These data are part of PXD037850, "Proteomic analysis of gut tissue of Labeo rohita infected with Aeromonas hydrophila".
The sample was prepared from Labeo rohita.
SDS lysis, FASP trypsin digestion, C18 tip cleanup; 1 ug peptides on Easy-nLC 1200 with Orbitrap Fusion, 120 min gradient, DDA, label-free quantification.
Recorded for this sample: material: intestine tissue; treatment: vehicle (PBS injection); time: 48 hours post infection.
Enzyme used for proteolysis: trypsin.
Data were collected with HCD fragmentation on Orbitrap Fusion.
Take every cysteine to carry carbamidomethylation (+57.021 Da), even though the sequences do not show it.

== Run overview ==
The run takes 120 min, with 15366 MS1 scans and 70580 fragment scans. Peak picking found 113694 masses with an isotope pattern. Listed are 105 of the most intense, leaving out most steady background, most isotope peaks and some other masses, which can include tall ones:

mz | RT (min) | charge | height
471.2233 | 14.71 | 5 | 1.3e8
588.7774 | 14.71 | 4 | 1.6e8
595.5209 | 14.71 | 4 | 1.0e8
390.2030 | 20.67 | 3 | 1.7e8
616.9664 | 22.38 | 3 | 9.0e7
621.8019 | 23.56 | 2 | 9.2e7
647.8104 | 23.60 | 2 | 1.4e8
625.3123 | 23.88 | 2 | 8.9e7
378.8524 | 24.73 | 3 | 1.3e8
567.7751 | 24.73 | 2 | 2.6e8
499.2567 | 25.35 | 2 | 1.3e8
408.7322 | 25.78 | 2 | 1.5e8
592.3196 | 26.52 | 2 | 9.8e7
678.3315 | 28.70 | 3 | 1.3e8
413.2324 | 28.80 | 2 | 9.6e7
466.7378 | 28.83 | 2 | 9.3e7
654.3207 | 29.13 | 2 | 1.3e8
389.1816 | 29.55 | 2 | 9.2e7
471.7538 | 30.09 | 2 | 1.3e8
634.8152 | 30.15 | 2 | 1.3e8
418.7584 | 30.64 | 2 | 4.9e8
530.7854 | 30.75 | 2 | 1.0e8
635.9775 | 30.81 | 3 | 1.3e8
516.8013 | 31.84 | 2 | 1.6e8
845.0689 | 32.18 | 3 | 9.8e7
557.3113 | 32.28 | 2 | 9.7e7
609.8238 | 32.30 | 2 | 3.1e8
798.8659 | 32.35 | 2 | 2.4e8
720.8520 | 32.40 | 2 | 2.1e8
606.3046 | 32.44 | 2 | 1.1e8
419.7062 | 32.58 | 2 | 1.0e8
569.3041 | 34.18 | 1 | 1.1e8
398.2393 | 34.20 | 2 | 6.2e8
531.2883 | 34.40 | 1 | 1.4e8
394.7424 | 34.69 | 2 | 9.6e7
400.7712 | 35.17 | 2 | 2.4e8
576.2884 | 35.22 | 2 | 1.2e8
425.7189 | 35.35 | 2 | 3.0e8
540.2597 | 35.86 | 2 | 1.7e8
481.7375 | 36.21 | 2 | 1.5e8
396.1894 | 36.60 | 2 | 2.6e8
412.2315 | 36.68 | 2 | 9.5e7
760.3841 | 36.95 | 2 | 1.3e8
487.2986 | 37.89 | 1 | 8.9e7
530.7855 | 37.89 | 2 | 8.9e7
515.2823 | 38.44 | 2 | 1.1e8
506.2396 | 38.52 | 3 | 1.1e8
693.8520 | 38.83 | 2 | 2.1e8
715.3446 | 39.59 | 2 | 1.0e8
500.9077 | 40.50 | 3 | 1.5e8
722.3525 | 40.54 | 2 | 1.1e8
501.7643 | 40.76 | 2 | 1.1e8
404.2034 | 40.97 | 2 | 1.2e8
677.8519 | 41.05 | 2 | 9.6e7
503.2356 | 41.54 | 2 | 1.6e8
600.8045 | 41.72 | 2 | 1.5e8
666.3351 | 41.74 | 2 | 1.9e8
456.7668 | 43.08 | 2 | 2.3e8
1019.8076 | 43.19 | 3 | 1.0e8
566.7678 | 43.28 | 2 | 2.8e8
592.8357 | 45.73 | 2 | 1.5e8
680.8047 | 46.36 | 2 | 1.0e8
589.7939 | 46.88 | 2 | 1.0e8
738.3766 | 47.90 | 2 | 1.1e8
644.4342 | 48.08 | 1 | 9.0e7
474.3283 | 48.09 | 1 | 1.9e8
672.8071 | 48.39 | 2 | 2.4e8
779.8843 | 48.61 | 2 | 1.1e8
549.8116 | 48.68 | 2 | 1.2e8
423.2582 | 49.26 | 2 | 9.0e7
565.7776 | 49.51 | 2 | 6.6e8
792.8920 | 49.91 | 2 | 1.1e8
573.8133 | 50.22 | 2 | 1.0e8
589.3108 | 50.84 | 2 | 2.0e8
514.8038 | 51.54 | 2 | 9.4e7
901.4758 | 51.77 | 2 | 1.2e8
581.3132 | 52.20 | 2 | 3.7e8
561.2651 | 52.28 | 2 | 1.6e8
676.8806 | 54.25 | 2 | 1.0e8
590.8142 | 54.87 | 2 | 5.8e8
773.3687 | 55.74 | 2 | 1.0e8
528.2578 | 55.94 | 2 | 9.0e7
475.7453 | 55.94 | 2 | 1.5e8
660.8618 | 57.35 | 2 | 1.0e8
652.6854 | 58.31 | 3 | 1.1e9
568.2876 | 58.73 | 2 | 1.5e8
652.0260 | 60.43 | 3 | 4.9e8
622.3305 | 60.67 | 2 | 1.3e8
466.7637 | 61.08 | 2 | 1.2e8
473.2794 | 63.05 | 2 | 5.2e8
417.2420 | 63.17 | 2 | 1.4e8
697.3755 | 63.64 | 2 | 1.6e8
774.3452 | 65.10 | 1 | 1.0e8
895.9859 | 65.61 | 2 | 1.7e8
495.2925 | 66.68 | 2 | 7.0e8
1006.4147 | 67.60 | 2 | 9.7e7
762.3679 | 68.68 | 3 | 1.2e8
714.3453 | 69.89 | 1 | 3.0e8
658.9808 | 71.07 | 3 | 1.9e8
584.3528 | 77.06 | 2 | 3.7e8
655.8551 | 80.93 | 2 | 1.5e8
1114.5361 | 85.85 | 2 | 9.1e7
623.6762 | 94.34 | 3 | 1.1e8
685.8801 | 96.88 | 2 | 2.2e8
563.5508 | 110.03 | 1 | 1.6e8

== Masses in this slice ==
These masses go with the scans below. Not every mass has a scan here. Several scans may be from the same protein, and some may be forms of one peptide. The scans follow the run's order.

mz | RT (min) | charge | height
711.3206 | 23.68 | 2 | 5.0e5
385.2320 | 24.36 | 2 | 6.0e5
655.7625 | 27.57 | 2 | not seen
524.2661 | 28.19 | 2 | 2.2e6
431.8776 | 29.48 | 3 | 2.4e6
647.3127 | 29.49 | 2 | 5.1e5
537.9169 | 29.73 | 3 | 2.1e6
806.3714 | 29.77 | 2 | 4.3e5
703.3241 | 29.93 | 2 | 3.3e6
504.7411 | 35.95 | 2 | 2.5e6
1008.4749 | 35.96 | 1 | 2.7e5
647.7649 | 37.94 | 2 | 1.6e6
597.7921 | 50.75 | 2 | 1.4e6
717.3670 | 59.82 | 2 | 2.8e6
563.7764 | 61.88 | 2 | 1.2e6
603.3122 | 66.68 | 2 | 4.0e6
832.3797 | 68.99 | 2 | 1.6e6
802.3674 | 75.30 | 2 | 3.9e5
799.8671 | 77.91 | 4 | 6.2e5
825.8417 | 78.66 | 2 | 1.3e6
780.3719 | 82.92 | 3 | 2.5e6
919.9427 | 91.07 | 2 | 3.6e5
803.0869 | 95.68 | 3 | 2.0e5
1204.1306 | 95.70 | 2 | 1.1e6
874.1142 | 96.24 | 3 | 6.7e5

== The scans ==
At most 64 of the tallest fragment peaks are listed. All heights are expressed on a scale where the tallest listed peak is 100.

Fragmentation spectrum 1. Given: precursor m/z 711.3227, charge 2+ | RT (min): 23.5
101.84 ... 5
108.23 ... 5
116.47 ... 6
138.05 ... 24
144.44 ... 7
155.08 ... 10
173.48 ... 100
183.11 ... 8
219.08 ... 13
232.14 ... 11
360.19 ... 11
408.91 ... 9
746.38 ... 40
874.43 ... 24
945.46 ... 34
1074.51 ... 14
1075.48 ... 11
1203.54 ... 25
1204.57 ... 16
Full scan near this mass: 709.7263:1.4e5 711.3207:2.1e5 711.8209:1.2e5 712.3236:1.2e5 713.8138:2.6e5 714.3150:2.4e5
Sequence: AM(ox)EEAQGTEVQGR
Confidence in the match: 99%
Also possible: nothing close
Fragment assignments:
155.08 → b2-CH4SO
219.08 → b2
232.14 → y2
360.19 → y3
746.38 → y7
874.43 → y8
945.46 → y9
1074.51 → y10
1203.54 → y11

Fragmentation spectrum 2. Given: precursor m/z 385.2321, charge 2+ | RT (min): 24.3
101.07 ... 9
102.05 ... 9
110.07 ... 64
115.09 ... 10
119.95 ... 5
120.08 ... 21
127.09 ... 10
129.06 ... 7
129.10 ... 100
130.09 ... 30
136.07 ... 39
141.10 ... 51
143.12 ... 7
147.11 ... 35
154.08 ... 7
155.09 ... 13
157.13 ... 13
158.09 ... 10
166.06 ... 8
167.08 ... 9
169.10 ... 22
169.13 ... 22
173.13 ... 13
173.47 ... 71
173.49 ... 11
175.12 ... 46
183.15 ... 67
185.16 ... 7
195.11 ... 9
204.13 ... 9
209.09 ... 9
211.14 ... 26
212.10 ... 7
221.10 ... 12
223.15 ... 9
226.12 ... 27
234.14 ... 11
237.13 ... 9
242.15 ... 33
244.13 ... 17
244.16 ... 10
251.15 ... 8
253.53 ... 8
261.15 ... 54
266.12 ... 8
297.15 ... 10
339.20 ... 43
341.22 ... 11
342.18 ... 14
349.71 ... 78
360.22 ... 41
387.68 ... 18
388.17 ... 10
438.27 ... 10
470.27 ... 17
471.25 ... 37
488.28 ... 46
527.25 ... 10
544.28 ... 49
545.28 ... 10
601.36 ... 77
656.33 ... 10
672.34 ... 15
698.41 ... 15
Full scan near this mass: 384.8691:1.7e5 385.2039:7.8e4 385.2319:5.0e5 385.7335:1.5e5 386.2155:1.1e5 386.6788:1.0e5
Sequence: APLQVNK
Confidence in the match: 99%
Also possible: nothing close
Fragment assignments:
101.07 → Q immonium
129.10 → y1-H2O
130.09 → y1-NH3
141.10 → a2
147.11 → y1
169.10 → b2
244.13 → y2-NH3
261.15 → y2
339.20 → internal PLQ
341.22 → internal LQV
342.18 → internal QVN
349.71 → y6 2+
360.22 → y3
470.27 → y4-H2O
471.25 → y4-NH3
488.28 → y4
601.36 → y5
698.41 → y6

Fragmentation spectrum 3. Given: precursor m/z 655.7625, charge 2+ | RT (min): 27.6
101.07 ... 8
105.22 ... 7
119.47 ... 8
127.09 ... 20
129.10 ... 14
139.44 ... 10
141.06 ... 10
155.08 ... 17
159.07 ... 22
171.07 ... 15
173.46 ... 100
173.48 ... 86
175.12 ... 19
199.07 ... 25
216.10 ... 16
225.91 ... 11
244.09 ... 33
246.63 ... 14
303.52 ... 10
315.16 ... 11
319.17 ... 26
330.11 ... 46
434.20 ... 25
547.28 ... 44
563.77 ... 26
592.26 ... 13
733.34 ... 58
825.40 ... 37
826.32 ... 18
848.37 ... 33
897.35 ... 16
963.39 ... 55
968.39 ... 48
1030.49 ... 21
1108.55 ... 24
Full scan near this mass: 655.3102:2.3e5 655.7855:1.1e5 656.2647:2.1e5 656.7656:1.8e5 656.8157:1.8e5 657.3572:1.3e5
Sequence: EAM(ox)DDGEIDGSR
Confidence in the match: 99%
Also possible: nothing close
Fragment assignments:
175.12 → y1
319.17 → y3
330.11 → b3-H2O
434.20 → y4
547.28 → y5
733.34 → y7
848.37 → y8
963.39 → y9

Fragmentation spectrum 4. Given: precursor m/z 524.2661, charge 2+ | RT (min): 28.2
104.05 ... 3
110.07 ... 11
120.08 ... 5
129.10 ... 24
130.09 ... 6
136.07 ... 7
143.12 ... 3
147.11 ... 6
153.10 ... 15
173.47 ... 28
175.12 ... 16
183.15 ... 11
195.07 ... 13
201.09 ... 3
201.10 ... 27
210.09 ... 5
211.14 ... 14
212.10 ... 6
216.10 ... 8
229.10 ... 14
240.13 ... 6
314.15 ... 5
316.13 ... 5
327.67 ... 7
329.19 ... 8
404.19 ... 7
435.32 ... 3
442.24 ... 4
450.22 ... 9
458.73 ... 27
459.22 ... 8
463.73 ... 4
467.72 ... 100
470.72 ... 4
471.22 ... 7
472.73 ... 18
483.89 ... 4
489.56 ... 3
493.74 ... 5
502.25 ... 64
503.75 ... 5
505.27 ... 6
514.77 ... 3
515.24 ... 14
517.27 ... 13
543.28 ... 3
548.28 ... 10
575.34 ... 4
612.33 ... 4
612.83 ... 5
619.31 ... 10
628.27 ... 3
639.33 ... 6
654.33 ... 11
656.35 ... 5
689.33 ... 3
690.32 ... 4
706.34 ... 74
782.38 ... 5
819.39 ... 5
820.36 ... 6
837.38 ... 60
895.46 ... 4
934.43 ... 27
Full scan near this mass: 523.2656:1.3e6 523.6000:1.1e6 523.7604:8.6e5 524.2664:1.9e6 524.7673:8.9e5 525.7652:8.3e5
Sequence: IPMSNTGTAR
Confidence in the match: 99%
Also possible: nothing close
Fragment assignments:
104.05 → M immonium
175.12 → y1
183.15 → a2
201.10 → internal PM-CO
211.14 → b2
229.10 → internal PM
316.13 → internal PMS
329.19 → y3-H2O
467.72 → y9 2+
505.27 → y5
619.31 → y6
706.34 → y7
837.38 → y8
934.43 → y9
Probable co-eluting peptide: TNEKAELQHLNDR (3+), giving b2 216.10, y3 404.19, y4 517.27, y5 654.33, y6 782.38, y7 895.46

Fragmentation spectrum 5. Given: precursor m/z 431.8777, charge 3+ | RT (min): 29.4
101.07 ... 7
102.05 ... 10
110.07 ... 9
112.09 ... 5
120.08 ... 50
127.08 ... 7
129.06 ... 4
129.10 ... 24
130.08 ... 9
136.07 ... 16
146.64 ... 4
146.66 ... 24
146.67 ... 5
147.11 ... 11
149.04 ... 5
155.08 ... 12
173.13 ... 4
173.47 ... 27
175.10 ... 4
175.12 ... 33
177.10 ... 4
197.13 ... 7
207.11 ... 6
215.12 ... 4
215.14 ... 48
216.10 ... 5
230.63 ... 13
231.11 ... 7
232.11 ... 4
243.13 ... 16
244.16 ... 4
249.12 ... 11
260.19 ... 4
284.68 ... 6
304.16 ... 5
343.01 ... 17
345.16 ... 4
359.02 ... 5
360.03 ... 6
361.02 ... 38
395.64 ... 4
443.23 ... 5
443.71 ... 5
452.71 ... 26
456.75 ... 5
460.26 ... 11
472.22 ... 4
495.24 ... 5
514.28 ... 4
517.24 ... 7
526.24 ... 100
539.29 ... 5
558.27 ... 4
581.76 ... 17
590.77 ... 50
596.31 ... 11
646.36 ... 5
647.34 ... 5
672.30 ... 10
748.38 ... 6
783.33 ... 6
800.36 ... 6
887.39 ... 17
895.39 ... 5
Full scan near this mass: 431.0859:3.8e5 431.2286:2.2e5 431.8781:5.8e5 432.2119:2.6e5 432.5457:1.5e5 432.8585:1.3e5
Sequence: LEFSQNDRER
Confidence in the match: 99%
Also possible: nothing close
Fragment assignments:
101.07 → Q immonium
102.05 → E immonium
112.09 → R-NH3 immonium
120.08 → F immonium
175.12 → y1
215.14 → a2
216.10 → internal SQ
230.63 → y3 2+
243.13 → b2
304.16 → y2
443.23 → y3-NH3
443.71 → y7-H2O 2+
452.71 → y7 2+
460.26 → y3
517.24 → y8-H2O 2+
526.24 → y8 2+
581.76 → y9-H2O 2+
590.77 → y9 2+
672.30 → y5-NH3
800.36 → y6-NH3
887.39 → y7-NH3

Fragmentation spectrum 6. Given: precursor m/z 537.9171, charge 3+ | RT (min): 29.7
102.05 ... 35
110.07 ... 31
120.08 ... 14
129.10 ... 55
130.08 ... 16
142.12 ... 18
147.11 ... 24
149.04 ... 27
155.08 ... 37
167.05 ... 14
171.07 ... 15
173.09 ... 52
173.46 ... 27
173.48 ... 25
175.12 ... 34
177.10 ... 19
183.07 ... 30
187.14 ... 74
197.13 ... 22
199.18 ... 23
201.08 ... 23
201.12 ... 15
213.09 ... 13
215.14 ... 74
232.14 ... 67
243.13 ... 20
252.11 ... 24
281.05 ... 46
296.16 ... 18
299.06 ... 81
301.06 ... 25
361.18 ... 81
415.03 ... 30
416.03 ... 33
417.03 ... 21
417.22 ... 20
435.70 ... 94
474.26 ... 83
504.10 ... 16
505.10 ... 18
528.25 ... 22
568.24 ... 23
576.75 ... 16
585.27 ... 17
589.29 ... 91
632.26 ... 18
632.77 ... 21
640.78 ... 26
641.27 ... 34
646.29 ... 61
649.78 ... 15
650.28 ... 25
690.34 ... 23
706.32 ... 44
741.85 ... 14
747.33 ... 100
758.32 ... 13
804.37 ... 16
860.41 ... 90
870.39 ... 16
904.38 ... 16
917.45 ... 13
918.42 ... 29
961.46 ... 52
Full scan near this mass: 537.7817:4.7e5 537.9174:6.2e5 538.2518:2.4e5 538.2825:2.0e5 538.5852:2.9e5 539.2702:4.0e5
Sequence: EALENHNNTDIEGR
Confidence in the match: 99%
Also possible: nothing close
Fragment assignments:
102.05 → a1
110.07 → H immonium
173.09 → a2
175.12 → y1
183.07 → b2-H2O
201.08 → b2
232.14 → y2
296.16 → b3-H2O
361.18 → y3
474.26 → y4
528.25 → y9 2+
576.75 → y10-NH3 2+
585.27 → y10 2+
589.29 → y5
640.78 → y11-H2O 2+
641.27 → y11-NH3 2+
649.78 → y11 2+
690.34 → y6
706.32 → y12 2+
741.85 → y13 2+
804.37 → y7
904.38 → b8-H2O
918.42 → y8

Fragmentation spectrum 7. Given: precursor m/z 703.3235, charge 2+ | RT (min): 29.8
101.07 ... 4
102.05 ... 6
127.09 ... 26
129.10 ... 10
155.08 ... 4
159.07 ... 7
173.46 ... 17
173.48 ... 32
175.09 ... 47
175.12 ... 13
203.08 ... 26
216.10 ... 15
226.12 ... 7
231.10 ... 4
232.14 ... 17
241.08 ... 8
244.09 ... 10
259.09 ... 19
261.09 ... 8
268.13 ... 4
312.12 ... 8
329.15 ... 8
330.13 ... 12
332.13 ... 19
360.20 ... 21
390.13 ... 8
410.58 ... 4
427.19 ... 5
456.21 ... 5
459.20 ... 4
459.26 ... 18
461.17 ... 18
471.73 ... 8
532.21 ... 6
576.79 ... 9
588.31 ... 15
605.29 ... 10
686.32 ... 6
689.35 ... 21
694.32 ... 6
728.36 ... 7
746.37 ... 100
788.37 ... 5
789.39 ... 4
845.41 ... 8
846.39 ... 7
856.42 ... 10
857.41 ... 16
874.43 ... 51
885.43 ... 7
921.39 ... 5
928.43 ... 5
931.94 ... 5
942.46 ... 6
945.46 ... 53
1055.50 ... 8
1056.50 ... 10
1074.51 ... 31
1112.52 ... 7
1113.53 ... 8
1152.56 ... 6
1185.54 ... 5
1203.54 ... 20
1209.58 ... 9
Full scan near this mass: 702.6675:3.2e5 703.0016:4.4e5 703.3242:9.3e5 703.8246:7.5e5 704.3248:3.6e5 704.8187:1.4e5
Relative to scan 1, the neutral mass is about 16.00 Da lighter. Shared peaks include scan 1's y2, y3, y7, y8, y9, y10 and y11. Moved by the same mass: that scan's b2 to 203.08.
Sequence: AMEEAQGTEVQGR
Confidence in the match: 99%
Also possible: nothing close
Fragment assignments:
101.07 → Q immonium
102.05 → E immonium
159.07 → internal GT
175.09 → a2
175.12 → y1
203.08 → b2
231.10 → internal TE
232.14 → y2
241.08 → internal EE-H2O
259.09 → internal EE
261.09 → internal ME
312.12 → internal EEA-H2O
329.15 → internal EAQ
330.13 → internal EEA
332.13 → b3
360.20 → y3
390.13 → internal MEE
459.26 → y4
461.17 → b4
532.21 → b5
588.31 → y5
689.35 → y6
694.32 → precursor-H2O 2+
728.36 → y7-H2O
746.37 → y7
856.42 → y8-H2O
857.41 → y8-NH3
874.43 → y8
928.43 → y9-NH3
945.46 → y9
1056.50 → y10-H2O
1074.51 → y10
1185.54 → y11-H2O
1203.54 → y11

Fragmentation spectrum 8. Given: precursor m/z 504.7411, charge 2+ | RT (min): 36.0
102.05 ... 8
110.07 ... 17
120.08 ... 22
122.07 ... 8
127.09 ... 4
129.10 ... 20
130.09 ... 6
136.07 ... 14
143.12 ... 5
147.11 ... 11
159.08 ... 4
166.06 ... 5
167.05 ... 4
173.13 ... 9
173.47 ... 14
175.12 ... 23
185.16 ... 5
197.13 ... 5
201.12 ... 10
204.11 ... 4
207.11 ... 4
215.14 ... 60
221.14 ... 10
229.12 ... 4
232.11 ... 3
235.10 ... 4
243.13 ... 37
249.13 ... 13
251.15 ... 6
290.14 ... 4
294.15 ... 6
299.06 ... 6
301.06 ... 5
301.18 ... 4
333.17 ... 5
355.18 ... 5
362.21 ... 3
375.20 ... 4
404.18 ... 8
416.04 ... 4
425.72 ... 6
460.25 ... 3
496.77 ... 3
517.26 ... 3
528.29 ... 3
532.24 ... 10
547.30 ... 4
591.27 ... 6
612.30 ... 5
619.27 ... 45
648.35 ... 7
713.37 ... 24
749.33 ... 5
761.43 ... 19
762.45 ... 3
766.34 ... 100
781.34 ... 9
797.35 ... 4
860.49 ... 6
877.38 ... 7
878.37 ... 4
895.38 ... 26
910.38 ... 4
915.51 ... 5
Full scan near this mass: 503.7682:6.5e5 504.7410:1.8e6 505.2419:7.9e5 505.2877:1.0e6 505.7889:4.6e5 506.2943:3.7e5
Sequence: LEFSQNDR
Confidence in the match: 99%
Also possible: nothing close
Fragment assignments:
102.05 → E immonium
120.08 → F immonium
175.12 → y1
207.11 → internal FS-CO
215.14 → a2
235.10 → internal FS
243.13 → b2
290.14 → y2
404.18 → y3
532.24 → y4
619.27 → y5
766.34 → y6
877.38 → y7-H2O
895.38 → y7

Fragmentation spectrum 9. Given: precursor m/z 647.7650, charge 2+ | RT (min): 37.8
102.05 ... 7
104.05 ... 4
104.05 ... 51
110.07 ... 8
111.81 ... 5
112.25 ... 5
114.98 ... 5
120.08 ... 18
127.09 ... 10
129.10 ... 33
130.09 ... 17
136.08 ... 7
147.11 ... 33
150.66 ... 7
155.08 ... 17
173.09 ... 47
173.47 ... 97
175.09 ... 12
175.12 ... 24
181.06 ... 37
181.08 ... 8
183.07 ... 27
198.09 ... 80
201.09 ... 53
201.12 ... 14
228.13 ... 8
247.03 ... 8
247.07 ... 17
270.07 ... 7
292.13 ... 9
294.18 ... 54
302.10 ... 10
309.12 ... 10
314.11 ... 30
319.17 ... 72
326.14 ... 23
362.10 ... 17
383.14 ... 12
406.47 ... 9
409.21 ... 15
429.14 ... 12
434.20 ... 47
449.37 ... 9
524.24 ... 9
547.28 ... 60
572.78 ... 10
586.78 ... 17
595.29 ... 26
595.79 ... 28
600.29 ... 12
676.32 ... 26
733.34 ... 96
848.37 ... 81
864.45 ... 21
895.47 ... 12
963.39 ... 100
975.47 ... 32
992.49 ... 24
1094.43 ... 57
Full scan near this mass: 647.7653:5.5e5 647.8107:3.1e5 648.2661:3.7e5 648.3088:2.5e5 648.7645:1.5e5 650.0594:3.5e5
Compared with scan 3, this peptide measures about 16.00 Da lighter. The peaks in common include that scan's y1, y3, y4, y5, y7, y8 and y9.
Sequence: EAMDDGEIDGSR
Confidence in the match: 99%
Also possible: nothing close
Fragment assignments:
102.05 → a1
104.05 → M immonium
173.09 → a2
175.12 → y1
183.07 → b2-H2O
201.09 → b2
247.07 → internal MD
314.11 → b3-H2O
319.17 → y3
362.10 → internal MDD
429.14 → b4-H2O
434.20 → y4
547.28 → y5
676.32 → y6
733.34 → y7
848.37 → y8
963.39 → y9
1094.43 → y10

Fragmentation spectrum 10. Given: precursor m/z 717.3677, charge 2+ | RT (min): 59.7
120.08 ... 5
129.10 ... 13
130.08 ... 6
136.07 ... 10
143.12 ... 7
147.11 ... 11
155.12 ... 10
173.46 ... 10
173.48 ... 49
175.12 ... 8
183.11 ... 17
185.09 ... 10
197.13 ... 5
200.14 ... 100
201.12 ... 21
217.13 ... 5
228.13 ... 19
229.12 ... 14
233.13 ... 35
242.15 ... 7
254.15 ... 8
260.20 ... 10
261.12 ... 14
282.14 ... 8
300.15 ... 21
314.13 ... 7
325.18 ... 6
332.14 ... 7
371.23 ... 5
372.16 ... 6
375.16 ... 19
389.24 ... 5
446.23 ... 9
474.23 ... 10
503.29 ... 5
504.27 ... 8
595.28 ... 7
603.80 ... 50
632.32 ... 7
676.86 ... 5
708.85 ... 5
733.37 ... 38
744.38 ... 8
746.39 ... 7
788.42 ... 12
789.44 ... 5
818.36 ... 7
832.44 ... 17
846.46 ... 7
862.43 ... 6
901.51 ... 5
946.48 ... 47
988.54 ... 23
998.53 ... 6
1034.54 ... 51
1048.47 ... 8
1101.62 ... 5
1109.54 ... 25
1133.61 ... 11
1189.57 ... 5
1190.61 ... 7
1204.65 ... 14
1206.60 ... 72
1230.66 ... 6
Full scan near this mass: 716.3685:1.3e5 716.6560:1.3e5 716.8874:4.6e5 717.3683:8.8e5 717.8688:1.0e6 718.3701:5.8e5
Sequence: NLPYNVTQDELK
Confidence in the match: 99%
Also possible: nothing close
Fragment assignments:
129.10 → y1-H2O
130.08 → y1-NH3
136.07 → Y immonium
147.11 → y1
183.11 → internal VT-H2O
200.14 → a2
201.12 → internal VT
228.13 → b2
233.13 → internal PY-CO
260.20 → y2
261.12 → internal PY
325.18 → b3
371.23 → y3-H2O
375.16 → internal PYN
389.24 → y3
474.23 → internal PYNV
504.27 → y4
595.28 → y10-NH3 2+
603.80 → y10 2+
632.32 → y5
708.85 → precursor-NH3 2+
733.37 → y6
832.44 → y7
946.48 → y8
1109.54 → y9
1189.57 → y10-NH3
1206.60 → y10
Probable co-eluting peptide: EVAVSTETLQISR (2+), giving y1 175.12, b2 229.12, b3 300.15, y4 503.29, y7 846.46, y9 1034.54, y10 1133.61, y11 1204.65

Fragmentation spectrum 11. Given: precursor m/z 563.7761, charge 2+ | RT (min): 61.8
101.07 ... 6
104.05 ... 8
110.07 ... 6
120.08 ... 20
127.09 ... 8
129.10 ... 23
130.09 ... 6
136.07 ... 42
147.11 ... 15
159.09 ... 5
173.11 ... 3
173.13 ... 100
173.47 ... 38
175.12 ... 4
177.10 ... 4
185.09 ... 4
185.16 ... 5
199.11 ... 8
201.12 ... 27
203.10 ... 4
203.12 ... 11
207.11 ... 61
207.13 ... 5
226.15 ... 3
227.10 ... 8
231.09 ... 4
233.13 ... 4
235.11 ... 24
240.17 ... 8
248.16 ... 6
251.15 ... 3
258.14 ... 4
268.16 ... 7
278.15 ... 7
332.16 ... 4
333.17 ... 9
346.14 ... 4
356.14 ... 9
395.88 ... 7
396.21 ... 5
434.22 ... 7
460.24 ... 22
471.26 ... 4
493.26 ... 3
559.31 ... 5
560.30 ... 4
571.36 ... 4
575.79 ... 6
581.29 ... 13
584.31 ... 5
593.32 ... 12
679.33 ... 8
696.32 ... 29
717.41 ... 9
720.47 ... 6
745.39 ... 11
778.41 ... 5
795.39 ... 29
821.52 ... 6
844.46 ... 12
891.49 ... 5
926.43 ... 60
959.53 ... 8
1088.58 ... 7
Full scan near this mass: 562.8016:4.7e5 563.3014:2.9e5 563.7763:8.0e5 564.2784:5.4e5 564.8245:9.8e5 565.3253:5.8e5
Sequence: SIMVDFTGEK
Confidence in the match: 99%
Also possible: nothing close
Fragment assignments:
104.05 → M immonium
120.08 → F immonium
129.10 → y1-H2O
130.09 → y1-NH3
147.11 → y1
173.13 → a2
201.12 → b2
258.14 → y2-H2O
332.16 → b3
333.17 → y3
434.22 → y4
581.29 → y5
696.32 → y6
795.39 → y7
926.43 → y8

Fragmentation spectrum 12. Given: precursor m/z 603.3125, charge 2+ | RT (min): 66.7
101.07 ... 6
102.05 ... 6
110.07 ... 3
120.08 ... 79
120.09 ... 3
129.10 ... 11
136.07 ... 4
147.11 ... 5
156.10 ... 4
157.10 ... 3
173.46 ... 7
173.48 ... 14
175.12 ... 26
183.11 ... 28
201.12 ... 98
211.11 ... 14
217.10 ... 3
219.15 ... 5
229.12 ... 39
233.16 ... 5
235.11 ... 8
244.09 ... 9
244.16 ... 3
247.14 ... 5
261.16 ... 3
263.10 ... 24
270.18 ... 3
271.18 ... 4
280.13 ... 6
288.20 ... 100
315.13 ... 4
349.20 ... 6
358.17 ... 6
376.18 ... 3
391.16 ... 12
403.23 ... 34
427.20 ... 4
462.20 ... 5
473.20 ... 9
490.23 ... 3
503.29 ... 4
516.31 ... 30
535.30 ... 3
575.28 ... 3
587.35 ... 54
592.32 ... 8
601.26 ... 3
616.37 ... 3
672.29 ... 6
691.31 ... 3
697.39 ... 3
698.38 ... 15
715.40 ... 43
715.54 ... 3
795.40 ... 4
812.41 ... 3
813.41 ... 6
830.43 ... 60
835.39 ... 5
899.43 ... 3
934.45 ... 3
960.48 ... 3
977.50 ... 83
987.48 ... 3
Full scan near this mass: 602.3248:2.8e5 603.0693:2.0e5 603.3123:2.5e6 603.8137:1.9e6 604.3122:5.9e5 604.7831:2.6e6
Sequence: EVFDQAIDIR
Confidence in the match: 99%
Also possible: nothing close
Fragment assignments:
101.07 → Q immonium
102.05 → a1
120.08 → F immonium
175.12 → y1
201.12 → a2
211.11 → b2-H2O
219.15 → internal VF-CO
229.12 → b2
235.11 → internal FD-CO
244.09 → internal DQ
247.14 → internal VF
263.10 → internal FD
271.18 → y2-NH3
288.20 → y2
315.13 → internal DQA
349.20 → y6-H2O 2+
358.17 → b3-H2O
376.18 → b3
391.16 → internal FDQ
403.23 → y3
462.20 → internal FDQA
473.20 → b4-H2O
490.23 → internal VFDQ
516.31 → y4
587.35 → y5
601.26 → b5-H2O
672.29 → b6-H2O
697.39 → y6-H2O
698.38 → y6-NH3
715.40 → y6
813.41 → y7-NH3
830.43 → y7
977.50 → y8

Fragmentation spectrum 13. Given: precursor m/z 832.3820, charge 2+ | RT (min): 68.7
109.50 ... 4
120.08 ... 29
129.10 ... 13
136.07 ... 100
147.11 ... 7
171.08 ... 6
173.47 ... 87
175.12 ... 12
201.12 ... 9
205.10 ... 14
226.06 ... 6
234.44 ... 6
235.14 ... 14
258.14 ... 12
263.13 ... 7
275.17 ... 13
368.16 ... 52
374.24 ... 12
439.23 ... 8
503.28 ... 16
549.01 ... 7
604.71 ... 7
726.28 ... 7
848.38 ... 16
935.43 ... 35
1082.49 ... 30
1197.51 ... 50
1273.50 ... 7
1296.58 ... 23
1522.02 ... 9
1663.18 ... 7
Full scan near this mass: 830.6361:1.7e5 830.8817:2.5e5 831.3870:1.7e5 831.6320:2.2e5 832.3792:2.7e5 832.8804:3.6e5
Sequence: FGYVDFSSEEEVQK
Confidence in the match: 99%
Also possible: nothing close
Fragment assignments:
120.08 → F immonium
129.10 → y1-H2O
136.07 → Y immonium
147.11 → y1
205.10 → b2
258.14 → y2-NH3
275.17 → y2
368.16 → b3
374.24 → y3
503.28 → y4
848.38 → y7
935.43 → y8
1082.49 → y9
1197.51 → y10
1296.58 → y11

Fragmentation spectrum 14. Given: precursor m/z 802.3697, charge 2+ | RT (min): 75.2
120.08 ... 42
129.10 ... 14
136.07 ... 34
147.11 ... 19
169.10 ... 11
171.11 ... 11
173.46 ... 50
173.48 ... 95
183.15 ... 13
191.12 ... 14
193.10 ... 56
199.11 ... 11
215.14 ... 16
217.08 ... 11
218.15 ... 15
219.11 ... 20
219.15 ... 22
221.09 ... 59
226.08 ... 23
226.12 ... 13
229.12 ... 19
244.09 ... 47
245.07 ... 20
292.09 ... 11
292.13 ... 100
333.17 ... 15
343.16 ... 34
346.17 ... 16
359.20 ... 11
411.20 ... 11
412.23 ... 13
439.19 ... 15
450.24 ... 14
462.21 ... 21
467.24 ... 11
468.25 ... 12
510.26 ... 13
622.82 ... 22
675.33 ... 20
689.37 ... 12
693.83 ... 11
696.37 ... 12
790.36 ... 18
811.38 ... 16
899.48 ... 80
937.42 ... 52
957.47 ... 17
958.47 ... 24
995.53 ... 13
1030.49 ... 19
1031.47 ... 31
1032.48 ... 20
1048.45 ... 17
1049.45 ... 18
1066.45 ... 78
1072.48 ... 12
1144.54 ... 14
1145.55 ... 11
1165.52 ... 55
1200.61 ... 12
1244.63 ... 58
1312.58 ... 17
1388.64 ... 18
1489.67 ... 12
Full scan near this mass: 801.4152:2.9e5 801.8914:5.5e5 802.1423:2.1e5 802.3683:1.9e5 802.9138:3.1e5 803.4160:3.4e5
Sequence: GYAFVEFDNVEDAK
Confidence in the match: 99%
Also possible: nothing close
Fragment assignments:
120.08 → F immonium
129.10 → y1-H2O
136.07 → Y immonium
147.11 → y1
193.10 → a2
218.15 → y2
221.09 → b2
292.13 → b3
333.17 → y3
343.16 → internal NVE
411.20 → a4
439.19 → b4
462.21 → y4
675.33 → y6
790.36 → y7
937.42 → y8
1048.45 → y9-H2O
1049.45 → y9-H2O isotope
1066.45 → y9
1165.52 → y10

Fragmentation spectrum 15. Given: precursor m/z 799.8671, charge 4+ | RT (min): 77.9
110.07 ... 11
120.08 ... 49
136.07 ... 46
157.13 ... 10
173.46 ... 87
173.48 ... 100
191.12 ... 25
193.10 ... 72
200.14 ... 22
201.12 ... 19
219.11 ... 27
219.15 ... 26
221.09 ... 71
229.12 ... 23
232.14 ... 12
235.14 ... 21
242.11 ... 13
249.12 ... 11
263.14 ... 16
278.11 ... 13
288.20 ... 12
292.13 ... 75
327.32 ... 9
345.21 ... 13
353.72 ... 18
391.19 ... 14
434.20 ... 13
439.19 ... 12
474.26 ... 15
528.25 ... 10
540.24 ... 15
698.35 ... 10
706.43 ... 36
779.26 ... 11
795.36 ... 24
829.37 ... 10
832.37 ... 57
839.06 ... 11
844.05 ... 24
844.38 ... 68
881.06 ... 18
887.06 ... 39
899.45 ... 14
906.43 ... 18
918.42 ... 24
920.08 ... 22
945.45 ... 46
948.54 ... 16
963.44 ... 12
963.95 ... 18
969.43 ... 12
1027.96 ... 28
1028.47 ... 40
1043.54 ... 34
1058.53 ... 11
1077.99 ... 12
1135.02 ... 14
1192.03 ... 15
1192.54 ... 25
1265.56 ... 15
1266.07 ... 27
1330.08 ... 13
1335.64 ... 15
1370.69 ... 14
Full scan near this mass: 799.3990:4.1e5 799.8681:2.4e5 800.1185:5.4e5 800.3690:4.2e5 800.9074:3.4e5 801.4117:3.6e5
Relative to scan 6, the neutral mass is about 1584.71 Da heavier. The peaks in common include scan 6's y2, y4 and y8.
Sequence: GYAFVEFDNVEDAKEALENHNNTDIEGR
Confidence in the match: 90%
Also possible: nothing close
Fragment assignments:
110.07 → H immonium
120.08 → F immonium
136.07 → Y immonium
193.10 → a2
221.09 → b2
232.14 → y2
292.13 → b3
439.19 → b4
474.26 → y4
795.36 → precursor-H2O 4+
844.05 → y22 3+
844.38 → y22 3+ isotope
887.06 → y23 3+
918.42 → y8
920.08 → y24 3+
963.44 → y17 2+
1027.96 → y18 2+
1028.47 → y18 2+ isotope
1192.03 → y21 2+
1192.54 → y21 2+ isotope
1265.56 → y22 2+
1266.07 → y22 2+ isotope
1330.08 → y23 2+

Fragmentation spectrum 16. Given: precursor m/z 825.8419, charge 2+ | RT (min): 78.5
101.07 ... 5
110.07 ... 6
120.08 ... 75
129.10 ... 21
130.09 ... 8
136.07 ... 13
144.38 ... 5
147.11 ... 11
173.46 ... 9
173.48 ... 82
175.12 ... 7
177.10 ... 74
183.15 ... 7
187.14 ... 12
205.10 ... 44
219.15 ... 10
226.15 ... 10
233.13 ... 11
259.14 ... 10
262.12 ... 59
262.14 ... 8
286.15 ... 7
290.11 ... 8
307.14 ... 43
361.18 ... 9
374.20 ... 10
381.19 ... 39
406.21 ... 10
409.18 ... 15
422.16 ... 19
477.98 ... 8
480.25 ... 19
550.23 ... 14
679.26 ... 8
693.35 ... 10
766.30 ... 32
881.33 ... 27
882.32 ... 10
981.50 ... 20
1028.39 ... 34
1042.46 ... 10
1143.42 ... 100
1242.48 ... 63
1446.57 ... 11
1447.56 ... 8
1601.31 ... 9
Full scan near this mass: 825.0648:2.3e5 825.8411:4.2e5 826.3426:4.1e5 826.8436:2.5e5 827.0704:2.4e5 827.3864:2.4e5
Sequence: GFGFVDFDSEQDCK
Confidence in the match: 99%
Also possible: nothing close
Fragment assignments:
101.07 → Q immonium
120.08 → F immonium
129.10 → y1-H2O
130.09 → y1-NH3
147.11 → y1
177.10 → a2
205.10 → b2
262.12 → b3
290.11 → y2-NH3
307.14 → y2
381.19 → a4
409.18 → b4
422.16 → y3
550.23 → y4
679.26 → y5
766.30 → y6
881.33 → y7
1028.39 → y8
1143.42 → y9
1242.48 → y10
1446.57 → y12

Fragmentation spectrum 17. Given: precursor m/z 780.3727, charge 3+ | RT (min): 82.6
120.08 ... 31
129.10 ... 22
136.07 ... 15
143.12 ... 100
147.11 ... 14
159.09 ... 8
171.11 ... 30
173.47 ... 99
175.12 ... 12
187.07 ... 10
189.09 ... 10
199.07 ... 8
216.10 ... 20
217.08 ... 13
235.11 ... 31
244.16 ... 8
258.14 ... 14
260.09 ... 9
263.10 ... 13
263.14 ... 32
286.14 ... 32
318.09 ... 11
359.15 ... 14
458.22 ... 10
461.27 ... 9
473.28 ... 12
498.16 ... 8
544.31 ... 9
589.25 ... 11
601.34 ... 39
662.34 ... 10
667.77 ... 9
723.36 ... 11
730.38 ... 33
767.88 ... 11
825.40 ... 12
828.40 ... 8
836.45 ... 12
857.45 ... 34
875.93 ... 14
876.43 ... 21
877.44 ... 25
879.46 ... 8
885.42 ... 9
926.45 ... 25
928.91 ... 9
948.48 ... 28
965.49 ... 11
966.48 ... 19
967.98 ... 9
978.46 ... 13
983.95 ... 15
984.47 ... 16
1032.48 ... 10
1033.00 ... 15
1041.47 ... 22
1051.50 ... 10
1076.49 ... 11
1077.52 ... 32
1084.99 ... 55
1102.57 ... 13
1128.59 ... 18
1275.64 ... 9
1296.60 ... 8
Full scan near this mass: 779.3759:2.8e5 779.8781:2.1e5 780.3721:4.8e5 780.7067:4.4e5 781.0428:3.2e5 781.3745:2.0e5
Sequence: GLSDDTTDESLKEAFEGAINAR
Confidence in the match: 99%
Also possible: nothing close
Fragment assignments:
120.08 → F immonium
143.12 → a2
171.11 → b2
175.12 → y1
187.07 → internal EG
189.09 → internal DT-CO
199.07 → internal DT-H2O
217.08 → internal DT
258.14 → b3
318.09 → internal SDD
473.28 → y4
544.31 → y5
601.34 → y6
730.38 → y7
767.88 → y14 2+
825.40 → y15 2+
875.93 → y16 2+
876.43 → y16 2+ isotope
877.44 → y8
926.45 → y17 2+
948.48 → y9
983.95 → y18 2+
1032.48 → y19-H2O 2+
1041.47 → y19 2+
1076.49 → y20-NH3 2+
1077.52 → y10
1084.99 → y20 2+

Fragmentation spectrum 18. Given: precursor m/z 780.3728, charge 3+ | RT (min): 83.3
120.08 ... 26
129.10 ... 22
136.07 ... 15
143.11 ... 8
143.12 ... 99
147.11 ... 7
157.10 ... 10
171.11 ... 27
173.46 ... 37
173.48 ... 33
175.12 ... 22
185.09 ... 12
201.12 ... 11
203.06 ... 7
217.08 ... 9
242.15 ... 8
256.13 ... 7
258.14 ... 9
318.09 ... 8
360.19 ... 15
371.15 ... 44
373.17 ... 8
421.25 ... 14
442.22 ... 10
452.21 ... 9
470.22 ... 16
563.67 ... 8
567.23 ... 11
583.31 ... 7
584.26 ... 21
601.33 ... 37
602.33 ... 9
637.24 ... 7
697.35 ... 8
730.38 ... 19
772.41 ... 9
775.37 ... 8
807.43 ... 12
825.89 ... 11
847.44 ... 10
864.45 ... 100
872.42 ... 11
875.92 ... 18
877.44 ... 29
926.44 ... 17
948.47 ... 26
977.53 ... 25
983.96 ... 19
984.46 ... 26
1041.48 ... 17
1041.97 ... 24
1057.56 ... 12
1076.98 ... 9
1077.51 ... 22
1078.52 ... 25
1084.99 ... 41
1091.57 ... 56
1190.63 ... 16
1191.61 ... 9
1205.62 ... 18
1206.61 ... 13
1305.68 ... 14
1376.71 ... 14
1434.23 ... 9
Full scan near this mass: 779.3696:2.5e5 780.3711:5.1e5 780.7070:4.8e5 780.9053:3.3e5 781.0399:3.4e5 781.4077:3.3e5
The same precursor as scan 17. Shared peaks include scan 17's y8, y9, y10, y16 2+, y17 2+, y18 2+, y19 2+ and y20 2+.
Sequence: GLSDDTTDESLKEAFEGAINAR
Confidence in the match: 99%
Also possible: nothing close
Fragment assignments:
120.08 → F immonium
143.12 → a2
171.11 → b2
175.12 → y1
242.15 → internal GAI
258.14 → b3
318.09 → internal SDD
360.19 → y3
373.17 → b4
601.33 → y6
730.38 → y7
875.92 → y16 2+
877.44 → y8
926.44 → y17 2+
948.47 → y9
983.96 → y18 2+
1041.48 → y19 2+
1041.97 → y19 2+ isotope
1077.51 → y10
1078.52 → y10 isotope
1084.99 → y20 2+
1205.62 → y11

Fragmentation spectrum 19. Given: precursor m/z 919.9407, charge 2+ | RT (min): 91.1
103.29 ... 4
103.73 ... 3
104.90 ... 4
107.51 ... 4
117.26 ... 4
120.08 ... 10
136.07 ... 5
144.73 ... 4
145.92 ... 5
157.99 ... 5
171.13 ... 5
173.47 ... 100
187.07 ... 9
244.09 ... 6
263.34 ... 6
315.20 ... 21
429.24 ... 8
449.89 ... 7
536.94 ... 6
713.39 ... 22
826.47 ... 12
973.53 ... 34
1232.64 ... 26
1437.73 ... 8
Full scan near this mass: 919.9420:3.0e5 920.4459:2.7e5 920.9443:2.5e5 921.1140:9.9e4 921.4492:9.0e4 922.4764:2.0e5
Sequence: TDGEGFCVFLGNLNPAK
Confidence in the match: 90%
Also possible: nothing close
Fragment assignments:
120.08 → F immonium
187.07 → internal GE
244.09 → internal GEG
315.20 → y3
429.24 → y4
713.39 → y7
826.47 → y8
973.53 → y9
1232.64 → y11

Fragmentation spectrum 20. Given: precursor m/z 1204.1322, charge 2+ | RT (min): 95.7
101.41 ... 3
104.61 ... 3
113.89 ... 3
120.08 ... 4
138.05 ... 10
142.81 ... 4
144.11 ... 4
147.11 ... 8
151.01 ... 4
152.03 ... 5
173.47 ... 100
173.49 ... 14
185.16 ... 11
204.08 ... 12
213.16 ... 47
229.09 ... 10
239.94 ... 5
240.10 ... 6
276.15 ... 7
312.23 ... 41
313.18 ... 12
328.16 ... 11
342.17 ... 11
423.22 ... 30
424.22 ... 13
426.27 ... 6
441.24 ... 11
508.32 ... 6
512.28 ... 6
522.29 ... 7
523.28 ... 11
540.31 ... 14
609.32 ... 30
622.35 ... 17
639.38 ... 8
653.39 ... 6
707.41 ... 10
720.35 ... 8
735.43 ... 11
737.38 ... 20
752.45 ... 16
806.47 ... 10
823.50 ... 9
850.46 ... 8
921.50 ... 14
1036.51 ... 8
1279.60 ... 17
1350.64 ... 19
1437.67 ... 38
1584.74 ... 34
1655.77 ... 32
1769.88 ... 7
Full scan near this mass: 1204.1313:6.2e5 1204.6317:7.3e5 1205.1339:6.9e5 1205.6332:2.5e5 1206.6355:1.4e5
Sequence: VLVVNNLAFSANEDALQSVFEK
Confidence in the match: 99%
Also possible: nothing close
Fragment assignments:
120.08 → F immonium
147.11 → y1
185.16 → a2
213.16 → b2
229.09 → internal NN
276.15 → y2
312.23 → b3
313.18 → internal VVN
328.16 → internal VNN
342.17 → internal NNL
423.22 → y3
426.27 → internal LVVN
441.24 → internal VNNL
522.29 → y4
609.32 → y5
622.35 → b6-NH3
639.38 → b6
720.35 → y6-NH3
735.43 → b7-NH3
737.38 → y6
752.45 → b7
806.47 → b8-NH3
823.50 → b8
850.46 → y7
921.50 → y8
1279.60 → y11
1350.64 → y12
1437.67 → y13
1584.74 → y14
1655.77 → y15

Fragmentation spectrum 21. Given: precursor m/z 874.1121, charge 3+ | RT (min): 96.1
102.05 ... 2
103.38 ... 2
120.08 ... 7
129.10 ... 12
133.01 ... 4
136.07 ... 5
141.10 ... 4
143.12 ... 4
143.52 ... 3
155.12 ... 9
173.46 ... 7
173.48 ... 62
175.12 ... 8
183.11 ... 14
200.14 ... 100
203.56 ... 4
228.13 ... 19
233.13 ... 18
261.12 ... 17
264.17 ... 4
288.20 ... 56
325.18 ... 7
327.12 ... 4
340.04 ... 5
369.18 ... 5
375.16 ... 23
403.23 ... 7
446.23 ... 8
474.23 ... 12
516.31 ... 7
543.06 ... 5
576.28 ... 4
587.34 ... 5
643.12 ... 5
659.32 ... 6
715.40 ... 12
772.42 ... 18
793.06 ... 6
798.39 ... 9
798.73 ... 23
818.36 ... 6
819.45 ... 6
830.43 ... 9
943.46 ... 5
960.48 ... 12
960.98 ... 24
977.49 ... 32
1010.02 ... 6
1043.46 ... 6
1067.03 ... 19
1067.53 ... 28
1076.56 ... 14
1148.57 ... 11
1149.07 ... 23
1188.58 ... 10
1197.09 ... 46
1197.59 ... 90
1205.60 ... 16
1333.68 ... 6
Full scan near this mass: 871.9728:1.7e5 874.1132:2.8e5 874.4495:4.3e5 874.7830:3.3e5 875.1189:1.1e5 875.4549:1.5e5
Compared with scan 10, the neutral mass is about 1186.59 Da heavier. Recurring here: that scan's b2 and b3. Shifted by that mass, divided by the ion's charge: scan 10's y10 2+ to 1197.09 (y20 2+ here).
Sequence: NLPYNVTQDELKEVFDQAIDIR
Confidence in the match: 99%
Also possible: nothing close
Fragment assignments:
102.05 → E immonium
120.08 → F immonium
136.07 → Y immonium
175.12 → y1
200.14 → a2
228.13 → b2
233.13 → internal PY-CO
261.12 → internal PY
288.20 → y2
325.18 → b3
375.16 → internal PYN
403.23 → y3
474.23 → internal PYNV
516.31 → y4
587.34 → y5
715.40 → y6
798.39 → y20 3+
798.73 → y20 3+ isotope
830.43 → y7
960.48 → y16 2+
960.98 → y16 2+ isotope
977.49 → y8
1010.02 → y17 2+
1067.03 → y18 2+
1067.53 → y18 2+ isotope
1076.56 → y9
1148.57 → y19 2+
1149.07 → y19 2+ isotope
1188.58 → y10-NH3
1197.09 → y20 2+
1197.59 → y20 2+ isotope
1205.60 → y10

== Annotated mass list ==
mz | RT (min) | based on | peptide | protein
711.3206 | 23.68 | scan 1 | AM(ox)EEAQGTEVQGR | Nucleolin-like isoform X5 (A0A498N1E8)
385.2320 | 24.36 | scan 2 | APLQVNK | Nucleolin-like isoform X5 (A0A498N1E8)
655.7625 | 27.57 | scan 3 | EAM(ox)DDGEIDGSR | Nucleolin-like isoform X5 (A0A498N1E8)
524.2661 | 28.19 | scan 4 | IPMSNTGTAR | Nucleolin-like isoform X5 (A0A498N1E8)
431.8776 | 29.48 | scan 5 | LEFSQNDRER | Nucleolin-like isoform X5 (A0A498N1E8)
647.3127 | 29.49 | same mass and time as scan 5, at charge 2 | LEFSQNDRER | Nucleolin-like isoform X5 (A0A498N1E8)
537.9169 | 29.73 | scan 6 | EALENHNNTDIEGR | Nucleolin-like isoform X5 (A0A498N1E8)
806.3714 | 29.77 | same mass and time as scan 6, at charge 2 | EALENHNNTDIEGR | Nucleolin-like isoform X5 (A0A498N1E8)
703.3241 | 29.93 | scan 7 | AMEEAQGTEVQGR | Nucleolin-like isoform X5 (A0A498N1E8)
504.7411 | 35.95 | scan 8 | LEFSQNDR | Nucleolin-like isoform X5 (A0A498N1E8)
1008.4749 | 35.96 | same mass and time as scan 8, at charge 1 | LEFSQNDR | Nucleolin-like isoform X5 (A0A498N1E8)
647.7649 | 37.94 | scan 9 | EAMDDGEIDGSR | Nucleolin-like isoform X5 (A0A498N1E8)
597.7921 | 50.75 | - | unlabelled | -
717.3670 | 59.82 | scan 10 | NLPYNVTQDELK | Nucleolin-like isoform X5 (A0A498N1E8)
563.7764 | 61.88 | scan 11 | SIMVDFTGEK | Nucleolin-like isoform X5 (A0A498N1E8)
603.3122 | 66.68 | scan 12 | EVFDQAIDIR | Nucleolin-like isoform X5 (A0A498N1E8)
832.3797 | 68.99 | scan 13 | FGYVDFSSEEEVQK | Nucleolin-like isoform X5 (A0A498N1E8)
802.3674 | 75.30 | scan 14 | GYAFVEFDNVEDAK | Nucleolin-like isoform X5 (A0A498N1E8)
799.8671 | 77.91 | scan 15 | GYAFVEFDNVEDAKEALENHNNTDIEGR | Nucleolin-like isoform X5 (A0A498N1E8)
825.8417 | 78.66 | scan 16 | GFGFVDFDSEQDCK | Nucleolin-like isoform X5 (A0A498N1E8)
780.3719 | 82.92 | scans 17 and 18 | GLSDDTTDESLKEAFEGAINAR | Nucleolin-like isoform X5 (A0A498N1E8)
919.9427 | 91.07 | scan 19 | TDGEGFCVFLGNLNPAK | Nucleolin-like isoform X5 (A0A498N1E8)
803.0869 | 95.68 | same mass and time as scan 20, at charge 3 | VLVVNNLAFSANEDALQSVFEK | Nucleolin-like isoform X5 (A0A498N1E8)
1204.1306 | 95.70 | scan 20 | VLVVNNLAFSANEDALQSVFEK | Nucleolin-like isoform X5 (A0A498N1E8)
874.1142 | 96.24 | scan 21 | NLPYNVTQDELKEVFDQAIDIR | Nucleolin-like isoform X5 (A0A498N1E8)

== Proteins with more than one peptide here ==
- Scans 1, 2, 3, 4, 5, 6, 7, 8, 9, 10, 11, 12, 13, 14, 15, 16, 17, 18, 19, 20 and 21: 18 peptides of Nucleolin-like isoform X5 (ROHU_005869, A0A498N1E8). These scans cover residues 304-320, 351-364, 405-436, 452-474, 481-509, 524-551, 555-564, 583-604, 616-629 and 633-644 of its 723 residues.